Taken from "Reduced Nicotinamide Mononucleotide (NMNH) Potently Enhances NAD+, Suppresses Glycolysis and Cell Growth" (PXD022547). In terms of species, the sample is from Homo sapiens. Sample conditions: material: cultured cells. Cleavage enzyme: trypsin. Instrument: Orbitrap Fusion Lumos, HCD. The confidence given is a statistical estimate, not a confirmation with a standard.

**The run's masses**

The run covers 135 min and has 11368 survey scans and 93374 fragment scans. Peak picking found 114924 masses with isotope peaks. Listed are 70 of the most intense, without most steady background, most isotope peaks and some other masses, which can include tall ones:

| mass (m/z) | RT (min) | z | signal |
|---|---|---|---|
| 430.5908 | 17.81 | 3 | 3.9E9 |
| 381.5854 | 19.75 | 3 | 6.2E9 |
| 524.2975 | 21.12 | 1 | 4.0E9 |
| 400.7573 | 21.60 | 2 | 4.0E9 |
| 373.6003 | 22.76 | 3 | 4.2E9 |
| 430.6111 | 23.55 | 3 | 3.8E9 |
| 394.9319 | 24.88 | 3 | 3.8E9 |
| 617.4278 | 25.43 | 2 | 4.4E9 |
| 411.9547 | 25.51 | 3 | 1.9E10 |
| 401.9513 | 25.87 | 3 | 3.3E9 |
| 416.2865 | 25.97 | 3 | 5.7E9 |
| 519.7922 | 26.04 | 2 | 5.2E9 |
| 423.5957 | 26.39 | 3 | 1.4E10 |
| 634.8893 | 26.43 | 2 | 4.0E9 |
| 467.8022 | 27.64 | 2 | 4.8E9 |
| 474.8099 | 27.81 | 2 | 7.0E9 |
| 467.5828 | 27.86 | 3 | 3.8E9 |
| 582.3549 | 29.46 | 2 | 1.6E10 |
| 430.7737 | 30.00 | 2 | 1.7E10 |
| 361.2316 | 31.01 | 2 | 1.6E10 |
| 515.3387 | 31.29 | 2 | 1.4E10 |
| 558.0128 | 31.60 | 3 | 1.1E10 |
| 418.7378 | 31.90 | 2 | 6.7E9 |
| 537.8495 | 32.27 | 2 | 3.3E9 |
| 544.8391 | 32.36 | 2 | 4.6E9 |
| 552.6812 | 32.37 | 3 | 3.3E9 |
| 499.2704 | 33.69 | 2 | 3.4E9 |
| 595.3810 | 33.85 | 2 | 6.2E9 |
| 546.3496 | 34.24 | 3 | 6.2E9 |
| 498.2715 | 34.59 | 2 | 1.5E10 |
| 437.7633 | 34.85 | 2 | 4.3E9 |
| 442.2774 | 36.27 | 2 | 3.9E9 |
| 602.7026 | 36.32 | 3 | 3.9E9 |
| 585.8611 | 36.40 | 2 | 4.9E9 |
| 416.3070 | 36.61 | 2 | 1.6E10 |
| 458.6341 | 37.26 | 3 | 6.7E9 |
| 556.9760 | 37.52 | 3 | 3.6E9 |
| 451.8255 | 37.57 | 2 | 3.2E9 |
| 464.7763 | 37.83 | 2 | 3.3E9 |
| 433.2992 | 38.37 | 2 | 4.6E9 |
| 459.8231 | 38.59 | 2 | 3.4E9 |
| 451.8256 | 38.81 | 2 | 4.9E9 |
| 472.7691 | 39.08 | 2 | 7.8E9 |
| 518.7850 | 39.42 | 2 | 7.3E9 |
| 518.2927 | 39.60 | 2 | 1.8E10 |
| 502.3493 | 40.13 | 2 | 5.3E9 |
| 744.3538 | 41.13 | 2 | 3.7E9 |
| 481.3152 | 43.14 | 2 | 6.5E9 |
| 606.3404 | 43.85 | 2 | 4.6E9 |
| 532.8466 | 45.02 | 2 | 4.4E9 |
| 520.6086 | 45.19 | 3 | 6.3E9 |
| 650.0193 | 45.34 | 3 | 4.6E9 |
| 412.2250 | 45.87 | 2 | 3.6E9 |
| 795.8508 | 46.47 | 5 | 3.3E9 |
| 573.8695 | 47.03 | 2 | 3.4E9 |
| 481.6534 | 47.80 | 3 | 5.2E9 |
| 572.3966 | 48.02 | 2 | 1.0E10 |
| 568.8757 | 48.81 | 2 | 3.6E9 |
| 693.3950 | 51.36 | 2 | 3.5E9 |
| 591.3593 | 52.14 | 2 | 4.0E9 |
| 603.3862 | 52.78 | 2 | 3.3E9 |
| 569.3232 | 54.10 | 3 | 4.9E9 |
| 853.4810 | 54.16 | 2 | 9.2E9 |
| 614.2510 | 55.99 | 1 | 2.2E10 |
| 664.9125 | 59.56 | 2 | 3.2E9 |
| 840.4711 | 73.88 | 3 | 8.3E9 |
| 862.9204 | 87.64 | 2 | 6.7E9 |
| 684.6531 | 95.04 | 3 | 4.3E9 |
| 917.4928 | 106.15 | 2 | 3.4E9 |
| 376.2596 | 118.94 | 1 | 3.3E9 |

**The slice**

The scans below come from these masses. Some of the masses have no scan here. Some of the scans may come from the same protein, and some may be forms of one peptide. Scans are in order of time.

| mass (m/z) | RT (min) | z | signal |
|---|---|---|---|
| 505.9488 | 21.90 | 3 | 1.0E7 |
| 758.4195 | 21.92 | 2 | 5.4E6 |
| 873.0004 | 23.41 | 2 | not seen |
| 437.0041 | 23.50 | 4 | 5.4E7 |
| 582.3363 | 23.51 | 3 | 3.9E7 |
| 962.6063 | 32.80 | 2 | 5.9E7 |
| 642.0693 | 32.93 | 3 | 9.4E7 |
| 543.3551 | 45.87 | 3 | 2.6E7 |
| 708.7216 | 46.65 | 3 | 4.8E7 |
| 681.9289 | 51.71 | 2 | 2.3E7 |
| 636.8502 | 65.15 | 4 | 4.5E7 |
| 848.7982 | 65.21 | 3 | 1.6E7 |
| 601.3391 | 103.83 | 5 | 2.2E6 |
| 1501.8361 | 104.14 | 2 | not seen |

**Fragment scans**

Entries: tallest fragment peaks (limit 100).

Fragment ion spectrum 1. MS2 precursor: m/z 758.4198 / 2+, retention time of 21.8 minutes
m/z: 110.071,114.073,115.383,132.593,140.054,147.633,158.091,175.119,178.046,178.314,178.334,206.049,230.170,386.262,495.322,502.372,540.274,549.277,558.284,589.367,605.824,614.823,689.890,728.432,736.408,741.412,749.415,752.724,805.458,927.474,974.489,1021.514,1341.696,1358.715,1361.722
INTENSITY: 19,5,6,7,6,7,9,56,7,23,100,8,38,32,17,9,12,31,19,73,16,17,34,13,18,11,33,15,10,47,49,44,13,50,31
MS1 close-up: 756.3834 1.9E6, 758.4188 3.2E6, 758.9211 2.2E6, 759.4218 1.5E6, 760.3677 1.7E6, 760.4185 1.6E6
Proposed sequence: HK[+229.1629]SETDTSLIR - near certain, 99%
From: T-complex protein 1 subunit zeta (CCT6A, P40227)
Annotation: 110.071 immonium H; 158.091 y1-17; 175.119 y1; 230.170 intact tag; 495.322 b2; 549.277 b8-18(2+); 558.284 b8(2+); 589.367 y5; 605.824 b9-18(2+); 614.823 b9(2+); 689.890 y10(2+); 749.415 parent-18(2+); 927.474 b6; 1021.514 y9

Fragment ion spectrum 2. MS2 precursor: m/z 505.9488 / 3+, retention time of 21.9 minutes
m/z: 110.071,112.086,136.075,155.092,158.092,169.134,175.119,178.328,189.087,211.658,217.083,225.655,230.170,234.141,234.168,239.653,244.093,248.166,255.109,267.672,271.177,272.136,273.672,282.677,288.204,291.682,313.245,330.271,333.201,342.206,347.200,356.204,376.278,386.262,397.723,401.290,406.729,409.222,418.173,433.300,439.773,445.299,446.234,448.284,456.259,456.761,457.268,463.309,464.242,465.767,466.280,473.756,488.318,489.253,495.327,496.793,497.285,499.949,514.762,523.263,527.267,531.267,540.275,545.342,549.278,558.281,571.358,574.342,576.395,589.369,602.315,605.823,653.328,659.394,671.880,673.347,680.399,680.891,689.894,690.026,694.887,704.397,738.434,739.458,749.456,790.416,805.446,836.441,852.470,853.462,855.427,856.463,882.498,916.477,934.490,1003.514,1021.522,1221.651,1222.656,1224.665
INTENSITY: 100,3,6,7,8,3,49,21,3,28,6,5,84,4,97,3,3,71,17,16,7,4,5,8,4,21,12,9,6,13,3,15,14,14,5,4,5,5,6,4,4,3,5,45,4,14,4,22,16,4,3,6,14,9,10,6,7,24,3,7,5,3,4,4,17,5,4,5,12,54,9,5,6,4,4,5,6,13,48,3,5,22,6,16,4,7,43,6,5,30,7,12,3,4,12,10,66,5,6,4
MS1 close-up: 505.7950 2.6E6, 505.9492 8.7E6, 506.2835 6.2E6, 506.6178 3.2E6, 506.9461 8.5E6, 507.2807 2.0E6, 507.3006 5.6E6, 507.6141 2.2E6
Same neutral mass as scan 1, in a different charge state and at about the same time. The peaks in common include that scan's b2, b8(2+), y1, y5, y9 and y10(2+).
Proposed sequence: HK[+229.1629]SETDTSLIR - near certain, 99%
From: T-complex protein 1 subunit zeta (CCT6A, P40227)
Annotation: 110.071 immonium H; 112.086 immonium R-17; 158.092 y1-17; 175.119 y1; 189.087 int. TS; 217.083 int. SE; 230.170 intact tag; 239.653 b2-17(2+); 248.166 b2(2+); 271.177 y2-17; 282.677 b3-18(2+); 288.204 y2; 291.682 b3(2+); 347.200 b4-18(2+); 356.204 b4(2+); 397.723 b5-18(2+); 401.290 y3; 406.729 b5(2+); 445.299 int. K[+229.1629]S; 464.242 b6(2+); 488.318 y4; 495.327 b2; 499.949 parent-18(3+); 514.762 b7(2+); 549.278 b8-18(2+); 558.281 b8(2+); 571.358 y5-18; 574.342 int. K[+229.1629]SE; 589.369 y5; 605.823 b9-18(2+); 680.891 y10-18(2+); 689.894 y10(2+); 704.397 y6; 805.446 y7; 916.477 y8-18; 934.490 y8; 1003.514 y9-18; 1021.522 y9

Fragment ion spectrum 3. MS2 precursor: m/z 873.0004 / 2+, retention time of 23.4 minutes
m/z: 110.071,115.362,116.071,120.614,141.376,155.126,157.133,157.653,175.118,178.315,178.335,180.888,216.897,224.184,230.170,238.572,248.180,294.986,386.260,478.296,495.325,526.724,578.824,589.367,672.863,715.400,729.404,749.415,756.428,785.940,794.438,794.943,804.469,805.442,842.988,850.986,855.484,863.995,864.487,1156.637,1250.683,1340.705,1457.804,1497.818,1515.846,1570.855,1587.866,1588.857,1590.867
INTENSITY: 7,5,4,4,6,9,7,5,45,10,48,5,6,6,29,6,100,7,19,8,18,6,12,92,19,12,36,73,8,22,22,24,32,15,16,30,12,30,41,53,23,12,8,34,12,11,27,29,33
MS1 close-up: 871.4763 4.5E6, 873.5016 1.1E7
Relative to scan 1, the neutral mass is about 229.16 Da heavier. The peaks in common include scan 1's y1 and y5. Moved by the same mass, divided by the ion's charge: that scan's b6 to 1156.637, b8(2+) to 672.863, b9(2+) to 729.404.
Proposed sequence: [+229.1629]-HK[+229.1629]SETDTSLIR - very likely, 95%
From: T-complex protein 1 subunit zeta (CCT6A, P40227)
Annotation: 110.071 immonium H; 175.118 y1; 230.170 intact tag; 578.824 b6(2+); 589.367 y5; 672.863 b8(2+); 729.404 b9(2+); 785.940 b10(2+); 805.442 y7; 863.995 parent-18(2+); 864.487 parent-17(2+); 1156.637 b6; 1457.804 b9

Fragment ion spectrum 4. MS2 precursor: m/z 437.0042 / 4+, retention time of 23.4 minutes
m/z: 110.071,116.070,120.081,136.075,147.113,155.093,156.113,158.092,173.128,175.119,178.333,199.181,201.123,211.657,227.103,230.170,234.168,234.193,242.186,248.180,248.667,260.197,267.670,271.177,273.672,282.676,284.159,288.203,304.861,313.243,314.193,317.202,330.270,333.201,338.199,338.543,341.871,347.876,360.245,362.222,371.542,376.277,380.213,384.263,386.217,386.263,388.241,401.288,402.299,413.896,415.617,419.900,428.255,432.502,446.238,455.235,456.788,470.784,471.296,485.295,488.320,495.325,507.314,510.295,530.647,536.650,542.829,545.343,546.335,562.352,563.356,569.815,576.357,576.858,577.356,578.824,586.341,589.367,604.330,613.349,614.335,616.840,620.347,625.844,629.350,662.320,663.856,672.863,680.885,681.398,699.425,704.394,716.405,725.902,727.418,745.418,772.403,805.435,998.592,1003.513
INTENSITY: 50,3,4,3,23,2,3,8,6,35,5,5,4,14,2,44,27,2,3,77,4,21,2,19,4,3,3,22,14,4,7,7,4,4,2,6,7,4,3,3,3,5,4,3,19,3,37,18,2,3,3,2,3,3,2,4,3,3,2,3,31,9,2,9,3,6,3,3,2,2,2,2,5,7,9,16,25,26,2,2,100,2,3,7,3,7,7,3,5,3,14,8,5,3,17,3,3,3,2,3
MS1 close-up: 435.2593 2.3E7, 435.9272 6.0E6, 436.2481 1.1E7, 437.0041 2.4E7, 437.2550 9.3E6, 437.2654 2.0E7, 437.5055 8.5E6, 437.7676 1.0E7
The same neutral mass as scan 3, in a different charge state and at about the same time. Recurring here: scan 3's b6(2+), b8(2+), y1, y5 and y7.
Proposed sequence: [+229.1629]-HK[+229.1629]SETDTSLIR - near certain, 99%
From: T-complex protein 1 subunit zeta (CCT6A, P40227)
Annotation: 110.071 immonium H; 158.092 y1-17; 175.119 y1; 230.170 intact tag; 271.177 b3(3+); 288.203 y2; 314.193 b4(3+); 347.876 b5(3+); 384.263 y3-17; 386.217 b6(3+); 401.288 y3; 419.900 b7(3+); 432.502 parent-18(4+); 470.784 b4(2+); 471.296 y4-17; 488.320 y4; 569.815 b6-18(2+); 578.824 b6(2+); 589.367 y5; 620.347 b7-18(2+); 629.350 b7(2+); 663.856 b8-18(2+); 672.863 b8(2+); 680.885 y10-18(2+); 704.394 y6; 805.435 y7; 1003.513 y9-18

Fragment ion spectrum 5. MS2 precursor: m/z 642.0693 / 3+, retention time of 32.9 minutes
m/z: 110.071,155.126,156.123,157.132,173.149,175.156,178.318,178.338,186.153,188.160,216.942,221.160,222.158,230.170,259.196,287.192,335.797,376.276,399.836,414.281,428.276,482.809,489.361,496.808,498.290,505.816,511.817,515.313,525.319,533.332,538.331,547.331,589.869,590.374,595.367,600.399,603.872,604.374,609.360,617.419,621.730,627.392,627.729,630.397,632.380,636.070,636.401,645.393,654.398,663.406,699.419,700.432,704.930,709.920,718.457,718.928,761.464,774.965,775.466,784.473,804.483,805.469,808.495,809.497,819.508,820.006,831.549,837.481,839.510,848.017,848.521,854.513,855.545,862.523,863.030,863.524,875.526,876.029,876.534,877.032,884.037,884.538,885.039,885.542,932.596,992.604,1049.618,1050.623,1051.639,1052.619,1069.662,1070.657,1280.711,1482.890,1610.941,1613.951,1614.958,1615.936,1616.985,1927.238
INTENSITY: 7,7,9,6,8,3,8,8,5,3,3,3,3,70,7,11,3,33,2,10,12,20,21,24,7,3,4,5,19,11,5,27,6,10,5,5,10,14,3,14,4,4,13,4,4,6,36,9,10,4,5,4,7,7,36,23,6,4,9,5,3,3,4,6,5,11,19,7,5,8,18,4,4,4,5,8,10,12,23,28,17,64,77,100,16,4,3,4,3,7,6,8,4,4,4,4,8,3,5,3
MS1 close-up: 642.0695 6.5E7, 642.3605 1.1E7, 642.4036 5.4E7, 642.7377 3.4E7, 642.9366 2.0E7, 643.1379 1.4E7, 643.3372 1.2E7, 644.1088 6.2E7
Proposed sequence: [+229.1629]-GPNK[+229.1629]HTLTQIK[+229.1629] - near certain, 99%
From: T-complex protein 1 subunit zeta (CCT6A, P40227)
Annotation: 110.071 immonium H; 230.170 intact tag; 259.196 a1; 287.192 b1; 376.276 y1; 428.276 b4(2+); 489.361 y2; 496.808 b5(2+); 498.290 b3; 538.331 b6-18(2+); 547.331 b6(2+); 595.367 b7-17(2+); 600.399 y3-17; 603.872 b7(2+); 604.374 b7(2+) iso1; 617.419 y3; 636.070 parent-18(3+); 636.401 parent-17(3+); 645.393 b8-18(2+); 654.398 b8(2+); 709.920 b9-17(2+); 718.457 y4; 774.965 b10(2+); 819.508 y10(2+); 831.549 y5; 855.545 b4; 932.596 y6; 992.604 b5; 1051.639 y7-18; 1052.619 y7-17; 1069.662 y7; 1070.657 y7 iso1

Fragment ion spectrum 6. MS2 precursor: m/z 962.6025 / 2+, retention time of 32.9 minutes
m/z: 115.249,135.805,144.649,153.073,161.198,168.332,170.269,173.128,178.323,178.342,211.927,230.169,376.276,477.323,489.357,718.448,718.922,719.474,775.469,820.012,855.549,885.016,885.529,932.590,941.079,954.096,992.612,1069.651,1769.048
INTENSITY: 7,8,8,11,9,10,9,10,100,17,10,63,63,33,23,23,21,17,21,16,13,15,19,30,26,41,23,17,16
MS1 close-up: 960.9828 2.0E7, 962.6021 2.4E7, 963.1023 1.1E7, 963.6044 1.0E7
The same neutral mass as scan 5, at another charge and at about the same time. Recurring here: that scan's b4, b5, y1, y2, y6 and y7.
Proposed sequence: [+229.1629]-GPNK[+229.1629]HTLTQIK[+229.1629] - very likely, 90%
From: T-complex protein 1 subunit zeta (CCT6A, P40227)
Annotation: 230.169 intact tag; 376.276 y1; 489.357 y2; 855.549 b4; 932.590 y6; 954.096 parent-17(2+); 992.612 b5; 1069.651 y7

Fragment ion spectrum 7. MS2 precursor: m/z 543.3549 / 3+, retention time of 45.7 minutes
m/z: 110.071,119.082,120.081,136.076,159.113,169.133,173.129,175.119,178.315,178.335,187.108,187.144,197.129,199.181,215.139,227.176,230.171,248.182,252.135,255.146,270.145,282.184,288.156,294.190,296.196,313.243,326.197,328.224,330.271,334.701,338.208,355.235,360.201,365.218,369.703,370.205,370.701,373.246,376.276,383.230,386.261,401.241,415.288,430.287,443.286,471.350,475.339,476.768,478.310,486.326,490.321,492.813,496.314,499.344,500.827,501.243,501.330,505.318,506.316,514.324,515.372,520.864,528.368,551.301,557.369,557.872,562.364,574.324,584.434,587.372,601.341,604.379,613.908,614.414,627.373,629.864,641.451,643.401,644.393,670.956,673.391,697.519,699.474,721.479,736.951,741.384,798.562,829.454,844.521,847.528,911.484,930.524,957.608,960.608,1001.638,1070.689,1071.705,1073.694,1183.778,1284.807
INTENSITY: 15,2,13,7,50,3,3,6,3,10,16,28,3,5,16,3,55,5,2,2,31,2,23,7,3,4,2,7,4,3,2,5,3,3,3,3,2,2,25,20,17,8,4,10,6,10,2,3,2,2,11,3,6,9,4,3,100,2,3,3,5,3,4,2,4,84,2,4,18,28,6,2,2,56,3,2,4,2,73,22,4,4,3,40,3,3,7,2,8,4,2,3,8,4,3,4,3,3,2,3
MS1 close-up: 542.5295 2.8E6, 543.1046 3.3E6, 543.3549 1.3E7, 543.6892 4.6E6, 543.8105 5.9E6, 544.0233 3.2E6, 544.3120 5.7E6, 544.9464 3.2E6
Proposed sequence: SVTLLIK[+229.1629]GPNK[+229.1629] - near certain, 99%
From: T-complex protein 1 subunit zeta (CCT6A, P40227)
Annotation: 159.113 a2; 187.108 b2; 187.144 int. TL-28; 197.129 int. TL-18; 199.181 int. LL-28; 215.139 int. TL; 227.176 int. LL; 230.171 intact tag; 270.145 b3-18; 288.156 b3; 294.190 y3(2+); 328.224 int. TLL; 373.246 a4; 376.276 y1; 383.230 b4-18; 401.241 b4; 415.288 int. K[+229.1629]G; 471.350 int. IK[+229.1629]; 486.326 a5; 490.321 y2; 492.813 y5-17(2+); 496.314 b5-18; 501.330 y5(2+); 514.324 b5; 528.368 int. IK[+229.1629]G; 557.872 y6(2+); 584.434 int. LIK[+229.1629]; 587.372 y3; 614.414 y7(2+); 627.373 y4-17; 641.451 int. LIK[+229.1629]G; 644.393 y4; 670.956 y8(2+); 697.519 int. LLIK[+229.1629]; 721.479 y9(2+)

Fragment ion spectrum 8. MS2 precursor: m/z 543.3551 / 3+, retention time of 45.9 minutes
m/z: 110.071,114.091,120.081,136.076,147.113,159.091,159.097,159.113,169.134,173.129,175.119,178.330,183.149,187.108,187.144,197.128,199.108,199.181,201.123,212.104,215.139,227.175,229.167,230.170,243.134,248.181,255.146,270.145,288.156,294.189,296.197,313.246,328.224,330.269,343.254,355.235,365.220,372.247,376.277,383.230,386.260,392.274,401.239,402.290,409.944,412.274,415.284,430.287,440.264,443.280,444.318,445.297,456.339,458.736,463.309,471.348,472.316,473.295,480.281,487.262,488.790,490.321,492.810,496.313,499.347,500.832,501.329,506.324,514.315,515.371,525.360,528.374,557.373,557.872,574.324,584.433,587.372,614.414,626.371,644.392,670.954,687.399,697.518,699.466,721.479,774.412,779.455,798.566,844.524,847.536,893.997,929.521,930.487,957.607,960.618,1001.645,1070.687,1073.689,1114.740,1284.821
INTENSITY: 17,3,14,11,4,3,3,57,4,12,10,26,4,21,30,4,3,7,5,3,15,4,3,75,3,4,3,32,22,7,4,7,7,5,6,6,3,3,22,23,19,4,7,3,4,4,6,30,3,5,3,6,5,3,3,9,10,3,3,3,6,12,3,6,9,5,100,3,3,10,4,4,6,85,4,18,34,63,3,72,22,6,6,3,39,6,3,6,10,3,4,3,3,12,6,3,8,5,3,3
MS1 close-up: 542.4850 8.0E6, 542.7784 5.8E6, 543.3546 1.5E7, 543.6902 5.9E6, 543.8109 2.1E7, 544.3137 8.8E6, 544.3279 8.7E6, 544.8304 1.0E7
Same precursor as scan 7 and at about the same time. Recurring here: that scan's y3, y3(2+), y4, y5(2+), y6(2+), y7(2+), y8(2+) and y9(2+).
Proposed sequence: SVTLLIK[+229.1629]GPNK[+229.1629] - near certain, 99%
From: T-complex protein 1 subunit zeta (CCT6A, P40227)
Annotation: 159.113 a2; 173.129 int. VT-28; 187.108 b2; 187.144 int. TL-28; 197.128 int. TL-18; 199.181 int. LL-28; 201.123 int. VT; 212.104 int. PN; 215.139 int. TL; 227.175 int. LL; 230.170 intact tag; 270.145 b3-18; 288.156 b3; 294.189 y3(2+); 328.224 int. TLL; 376.277 y1; 383.230 b4-18; 401.239 b4; 415.284 int. K[+229.1629]G; 471.348 int. IK[+229.1629]; 473.295 y2-17; 490.321 y2; 496.313 b5-18; 501.329 y5(2+); 528.374 int. IK[+229.1629]G; 557.872 y6(2+); 584.433 int. LIK[+229.1629]; 587.372 y3; 614.414 y7(2+); 644.392 y4; 670.954 y8(2+); 697.518 int. LLIK[+229.1629]; 721.479 y9(2+); 1001.645 y5; 1114.740 y6

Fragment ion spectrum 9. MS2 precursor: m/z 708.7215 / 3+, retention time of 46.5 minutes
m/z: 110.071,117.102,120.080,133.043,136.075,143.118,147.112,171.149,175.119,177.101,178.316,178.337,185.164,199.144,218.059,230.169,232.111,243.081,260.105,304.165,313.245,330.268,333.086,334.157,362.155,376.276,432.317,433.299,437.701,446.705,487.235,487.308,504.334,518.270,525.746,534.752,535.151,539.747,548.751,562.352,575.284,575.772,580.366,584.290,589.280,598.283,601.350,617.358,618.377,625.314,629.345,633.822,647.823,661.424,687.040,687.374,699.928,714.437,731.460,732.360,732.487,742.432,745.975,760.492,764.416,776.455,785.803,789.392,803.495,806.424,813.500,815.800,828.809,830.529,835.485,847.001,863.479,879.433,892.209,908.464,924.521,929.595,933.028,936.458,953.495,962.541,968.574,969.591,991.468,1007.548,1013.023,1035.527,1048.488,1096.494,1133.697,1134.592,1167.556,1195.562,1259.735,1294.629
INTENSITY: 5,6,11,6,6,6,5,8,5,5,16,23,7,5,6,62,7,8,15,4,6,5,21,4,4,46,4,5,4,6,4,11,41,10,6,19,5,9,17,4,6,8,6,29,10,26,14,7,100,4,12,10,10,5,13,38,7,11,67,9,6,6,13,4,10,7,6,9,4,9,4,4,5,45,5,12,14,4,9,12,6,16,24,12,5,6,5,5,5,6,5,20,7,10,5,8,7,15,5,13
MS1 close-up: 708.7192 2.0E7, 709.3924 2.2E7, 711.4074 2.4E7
Proposed sequence: VC[+57.0215]GDSDK[+229.1629]GFVVINQK[+229.1629] - near certain, 99%
From: T-complex protein 1 subunit zeta (CCT6A, P40227)
Annotation: 120.080 immonium F; 133.043 immonium C(cam); 171.149 int. VV-28; 199.144 int. VV; 218.059 int. C[+57.0215]G; 230.169 intact tag; 232.111 a2; 260.105 b2; 304.165 int. GFV; 333.086 int. C[+57.0215]GD; 376.276 y1; 487.235 b7-18(2+); 487.308 y2-17; 504.334 y2; 562.352 int. K[+229.1629]GF; 589.280 b9-18(2+); 598.283 b9(2+); 601.350 y3-17; 618.377 y3; 647.823 b10(2+); 661.424 int. K[+229.1629]GFV; 714.437 y4-17; 731.460 y4; 745.975 y9(2+); 803.495 y10(2+); 813.500 y5-17; 830.529 y5; 847.001 y11(2+); 924.521 y13-17(2+); 929.595 y6; 933.028 y13(2+); 991.468 b7; 1048.488 b8; 1133.697 y8; 1195.562 b9; 1294.629 b10

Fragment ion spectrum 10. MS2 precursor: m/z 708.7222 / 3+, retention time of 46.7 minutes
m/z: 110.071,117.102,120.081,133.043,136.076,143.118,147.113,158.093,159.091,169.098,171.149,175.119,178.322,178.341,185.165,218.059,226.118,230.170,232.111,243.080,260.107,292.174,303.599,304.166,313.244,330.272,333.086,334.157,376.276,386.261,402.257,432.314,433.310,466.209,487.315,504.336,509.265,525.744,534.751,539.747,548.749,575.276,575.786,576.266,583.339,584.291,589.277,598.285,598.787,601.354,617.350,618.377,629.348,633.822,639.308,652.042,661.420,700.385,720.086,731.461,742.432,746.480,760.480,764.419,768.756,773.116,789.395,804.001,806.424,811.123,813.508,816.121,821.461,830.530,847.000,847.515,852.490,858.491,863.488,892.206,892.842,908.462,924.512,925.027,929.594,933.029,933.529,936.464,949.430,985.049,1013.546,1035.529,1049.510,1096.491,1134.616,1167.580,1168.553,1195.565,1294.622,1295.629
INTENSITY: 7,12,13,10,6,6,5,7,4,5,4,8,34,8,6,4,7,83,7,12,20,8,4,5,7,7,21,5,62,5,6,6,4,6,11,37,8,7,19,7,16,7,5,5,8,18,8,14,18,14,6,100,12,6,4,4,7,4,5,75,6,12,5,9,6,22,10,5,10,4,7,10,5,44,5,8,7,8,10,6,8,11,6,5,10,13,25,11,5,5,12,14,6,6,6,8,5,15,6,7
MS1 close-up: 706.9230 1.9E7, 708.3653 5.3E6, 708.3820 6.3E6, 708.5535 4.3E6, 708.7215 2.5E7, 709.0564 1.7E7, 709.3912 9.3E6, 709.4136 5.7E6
Same precursor as scan 9 and at about the same time. The peaks in common include that scan's y1, y2, y3, y4, y5, y6, y11(2+) and y13(2+).
Proposed sequence: VC[+57.0215]GDSDK[+229.1629]GFVVINQK[+229.1629] - near certain, 99%
From: T-complex protein 1 subunit zeta (CCT6A, P40227)
Annotation: 120.081 immonium F; 133.043 immonium C(cam); 230.170 intact tag; 232.111 a2; 260.107 b2; 304.166 int. GFV; 333.086 int. C[+57.0215]GD; 376.276 y1; 504.336 y2; 589.277 b9-18(2+); 598.285 b9(2+); 598.787 b9(2+) iso1; 601.354 y3-17; 617.350 int. SDK[+229.1629]G; 618.377 y3; 639.308 b10-17(2+); 661.420 int. K[+229.1629]GFV; 731.461 y4; 813.508 y5-17; 830.530 y5; 847.000 y11(2+); 924.512 y13-17(2+); 929.594 y6; 933.029 y13(2+); 933.529 y13(2+) iso1; 1195.565 b9; 1294.622 b10; 1295.629 b10 iso1

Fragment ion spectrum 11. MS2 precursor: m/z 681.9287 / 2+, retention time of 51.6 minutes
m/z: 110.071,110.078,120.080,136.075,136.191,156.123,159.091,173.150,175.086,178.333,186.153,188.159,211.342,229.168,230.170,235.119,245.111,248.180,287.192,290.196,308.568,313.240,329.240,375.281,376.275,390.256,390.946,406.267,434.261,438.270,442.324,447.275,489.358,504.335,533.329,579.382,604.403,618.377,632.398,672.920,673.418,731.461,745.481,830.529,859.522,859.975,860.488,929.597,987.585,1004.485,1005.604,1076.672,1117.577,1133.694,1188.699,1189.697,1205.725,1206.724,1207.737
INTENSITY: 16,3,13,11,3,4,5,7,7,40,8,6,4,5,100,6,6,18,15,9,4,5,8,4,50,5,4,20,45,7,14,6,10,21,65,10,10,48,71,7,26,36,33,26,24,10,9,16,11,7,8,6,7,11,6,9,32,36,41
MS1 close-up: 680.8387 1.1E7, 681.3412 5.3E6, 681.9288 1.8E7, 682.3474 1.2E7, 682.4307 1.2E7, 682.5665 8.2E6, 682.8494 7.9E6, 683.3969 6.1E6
Against scan 9, the neutral mass is about 761.30 Da lighter. Shared peaks include scan 9's y1, y2, y3, y4, y5 and y6. Moved by the same mass: scan 9's b8 to 287.192 (b1 here), b9 to 434.261 (b2 here), b10 to 533.329 (b3 here).
Proposed sequence: [+229.1629]-GFVVINQK[+229.1629] - near certain, 99%
From: T-complex protein 1 subunit zeta (CCT6A, P40227) (or a close relative)
Annotation: 120.080 immonium F; 230.170 intact tag; 287.192 b1; 376.275 y1; 406.267 a2; 434.261 b2; 504.335 y2; 533.329 b3; 604.403 a4; 618.377 y3; 632.398 b4; 672.920 parent-18(2+); 673.418 parent-17(2+); 731.461 y4; 745.481 b5; 830.529 y5; 859.522 b6; 929.597 y6; 987.585 b7; 1076.672 y7

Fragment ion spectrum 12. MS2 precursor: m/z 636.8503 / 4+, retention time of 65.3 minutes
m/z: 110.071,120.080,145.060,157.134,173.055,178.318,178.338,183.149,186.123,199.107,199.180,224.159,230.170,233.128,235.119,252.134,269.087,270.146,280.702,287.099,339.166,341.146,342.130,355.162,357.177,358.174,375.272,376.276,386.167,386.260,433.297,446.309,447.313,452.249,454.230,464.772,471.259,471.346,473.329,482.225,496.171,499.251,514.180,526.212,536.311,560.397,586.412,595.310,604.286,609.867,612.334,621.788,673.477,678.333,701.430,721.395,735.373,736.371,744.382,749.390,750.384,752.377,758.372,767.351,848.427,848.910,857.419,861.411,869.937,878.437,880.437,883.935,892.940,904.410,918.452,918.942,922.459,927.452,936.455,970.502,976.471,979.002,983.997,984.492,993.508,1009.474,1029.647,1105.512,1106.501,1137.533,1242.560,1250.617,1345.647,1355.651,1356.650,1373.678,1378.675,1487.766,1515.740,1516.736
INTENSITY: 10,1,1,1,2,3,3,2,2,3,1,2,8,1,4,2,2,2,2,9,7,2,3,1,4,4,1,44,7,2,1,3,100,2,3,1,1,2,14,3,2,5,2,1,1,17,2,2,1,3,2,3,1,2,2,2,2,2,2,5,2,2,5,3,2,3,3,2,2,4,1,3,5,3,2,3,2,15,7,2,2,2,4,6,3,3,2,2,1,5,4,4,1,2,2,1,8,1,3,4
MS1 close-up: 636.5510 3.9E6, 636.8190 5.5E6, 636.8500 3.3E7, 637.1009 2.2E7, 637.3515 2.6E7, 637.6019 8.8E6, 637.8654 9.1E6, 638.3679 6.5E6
Proposed sequence: DGNVLLHEMQIQHPTASLIAK[+229.1629] - near certain, 99%
From: T-complex protein 1 subunit zeta (CCT6A, P40227)
Annotation: 110.071 immonium H; 145.060 a2; 173.055 b2; 199.107 int. PT; 224.159 y2(2+); 230.170 intact tag; 235.119 int. HP; 252.134 int. PTA-18; 269.087 b3-18; 270.146 int. PTA; 280.702 y3(2+); 287.099 b3; 357.177 int. PTAS; 358.174 a4; 376.276 y1; 386.167 b4; 447.313 y2; 471.259 a5; 482.225 b5-17; 499.251 b5; 560.397 y3; 595.310 b6-17; 612.334 b6; 673.477 y4; 721.395 a7; 749.390 b7; 758.372 b13(2+); 848.910 b15-17(2+); 857.419 b15(2+); 861.411 b8-17; 878.437 b8; 883.935 b16-18(2+); 892.940 b16(2+); 927.452 b17-18(2+); 936.455 b17(2+); 983.997 b18-18(2+); 984.492 b18-17(2+); 1009.474 b9; 1029.647 y8; 1137.533 b10; 1250.617 b11; 1378.675 b12; 1515.740 b13; 1516.736 b13 iso1

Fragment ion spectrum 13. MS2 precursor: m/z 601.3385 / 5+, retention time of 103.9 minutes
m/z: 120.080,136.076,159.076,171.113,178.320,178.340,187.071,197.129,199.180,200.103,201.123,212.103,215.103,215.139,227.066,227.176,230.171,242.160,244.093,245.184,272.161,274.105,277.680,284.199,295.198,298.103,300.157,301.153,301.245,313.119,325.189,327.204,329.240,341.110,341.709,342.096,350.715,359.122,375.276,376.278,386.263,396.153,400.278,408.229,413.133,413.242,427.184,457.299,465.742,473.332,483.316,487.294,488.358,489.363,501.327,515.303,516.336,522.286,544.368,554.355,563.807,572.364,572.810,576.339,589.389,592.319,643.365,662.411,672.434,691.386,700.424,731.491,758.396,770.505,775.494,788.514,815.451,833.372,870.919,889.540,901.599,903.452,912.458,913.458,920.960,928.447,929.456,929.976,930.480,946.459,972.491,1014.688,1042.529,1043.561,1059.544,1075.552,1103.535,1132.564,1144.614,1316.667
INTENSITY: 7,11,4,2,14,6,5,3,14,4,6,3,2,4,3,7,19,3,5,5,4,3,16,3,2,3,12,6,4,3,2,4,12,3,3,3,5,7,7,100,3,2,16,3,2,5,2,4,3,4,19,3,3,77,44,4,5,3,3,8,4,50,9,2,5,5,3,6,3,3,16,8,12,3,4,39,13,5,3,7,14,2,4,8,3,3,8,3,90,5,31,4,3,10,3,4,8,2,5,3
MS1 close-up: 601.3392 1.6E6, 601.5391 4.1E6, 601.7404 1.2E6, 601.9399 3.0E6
Proposed sequence: [+229.1629]-VATAQDDITGDGTTSNVLIIGELLK[+229.1629] - near certain, 99%
From: T-complex protein 1 subunit zeta (CCT6A, P40227)
Annotation: 159.076 int. TG; 171.113 int. IG; 187.071 int. GE; 197.129 int. IT-18; 199.180 int. LI-28; 200.103 int. AQ; 215.139 int. IT; 227.176 int. LI; 230.171 intact tag; 244.093 int. QD; 245.184 y2(2+); 272.161 int. ITG; 274.105 int. TGD; 284.199 int. IIG; 300.157 int. IGE; 301.153 int. TAQ; 301.245 a1; 327.204 int. NVL; 329.240 b1; 359.122 int. QDD; 376.278 y1; 400.278 b2; 413.242 int. IIGE; 473.332 a3; 483.316 b3-18; 489.363 y2; 501.327 b3; 544.368 a4; 554.355 b4-18; 572.364 b4; 700.424 b5; 731.491 y4; 770.505 y5-18; 788.514 y5; 815.451 b6; 901.599 y6; 913.458 b7-17; 930.480 b7; 1014.688 y7; 1043.561 b8; 1144.614 b9; 1316.667 b11

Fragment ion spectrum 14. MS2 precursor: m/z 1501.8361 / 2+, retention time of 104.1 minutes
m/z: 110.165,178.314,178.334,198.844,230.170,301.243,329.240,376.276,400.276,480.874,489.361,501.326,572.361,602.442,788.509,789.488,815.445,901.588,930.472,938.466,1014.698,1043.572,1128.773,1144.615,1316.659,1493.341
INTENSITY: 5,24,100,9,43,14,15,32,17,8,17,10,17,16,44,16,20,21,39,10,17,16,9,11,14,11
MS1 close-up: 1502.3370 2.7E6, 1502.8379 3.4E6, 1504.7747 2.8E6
Same neutral mass as scan 13, at another charge and at about the same time. Shared peaks include scan 13's b7, b8, b9, b11, y1, y2, y5 and y6.
Proposed sequence: [+229.1629]-VATAQDDITGDGTTSNVLIIGELLK[+229.1629] - near certain, 99%
From: T-complex protein 1 subunit zeta (CCT6A, P40227)
Annotation: 230.170 intact tag; 301.243 a1; 329.240 b1; 376.276 y1; 400.276 b2; 489.361 y2; 501.326 b3; 572.361 b4; 602.442 y3; 788.509 y5; 815.445 b6; 901.588 y6; 930.472 b7; 1043.572 b8; 1144.615 b9; 1316.659 b11; 1493.341 parent-17(2+)

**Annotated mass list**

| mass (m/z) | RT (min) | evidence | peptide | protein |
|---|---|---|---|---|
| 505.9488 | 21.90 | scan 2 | HK[+229.1629]SETDTSLIR | CCT6A |
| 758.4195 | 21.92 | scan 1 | HK[+229.1629]SETDTSLIR | CCT6A |
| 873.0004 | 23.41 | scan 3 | [+229.1629]-HK[+229.1629]SETDTSLIR | CCT6A |
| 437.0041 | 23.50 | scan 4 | [+229.1629]-HK[+229.1629]SETDTSLIR | CCT6A |
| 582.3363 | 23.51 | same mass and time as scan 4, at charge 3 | [+229.1629]-HK[+229.1629]SETDTSLIR | CCT6A |
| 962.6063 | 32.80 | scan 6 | [+229.1629]-GPNK[+229.1629]HTLTQIK[+229.1629] | CCT6A |
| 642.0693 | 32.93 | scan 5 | [+229.1629]-GPNK[+229.1629]HTLTQIK[+229.1629] | CCT6A |
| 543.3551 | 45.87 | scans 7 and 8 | SVTLLIK[+229.1629]GPNK[+229.1629] | CCT6A |
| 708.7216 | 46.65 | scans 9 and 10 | VC[+57.0215]GDSDK[+229.1629]GFVVINQK[+229.1629] | CCT6A |
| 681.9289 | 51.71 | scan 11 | [+229.1629]-GFVVINQK[+229.1629] | CCT6A (or a close relative) |
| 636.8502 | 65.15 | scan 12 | DGNVLLHEMQIQHPTASLIAK[+229.1629] | CCT6A |
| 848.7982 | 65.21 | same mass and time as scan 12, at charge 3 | DGNVLLHEMQIQHPTASLIAK[+229.1629] | CCT6A |
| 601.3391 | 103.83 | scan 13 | [+229.1629]-VATAQDDITGDGTTSNVLIIGELLK[+229.1629] | CCT6A |
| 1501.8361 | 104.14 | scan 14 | [+229.1629]-VATAQDDITGDGTTSNVLIIGELLK[+229.1629] | CCT6A |

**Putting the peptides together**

- Scans 1, 2, 3, 4, 5, 6, 7, 8, 9, 10, 11, 12, 13 and 14: 7 peptides of T-complex protein 1 subunit zeta (CCT6A, P40227). These scans cover residues 59-104, 198-208, 281-295 and 371-388 of its 531 residues. 1 of the peptides could also come from a close relative.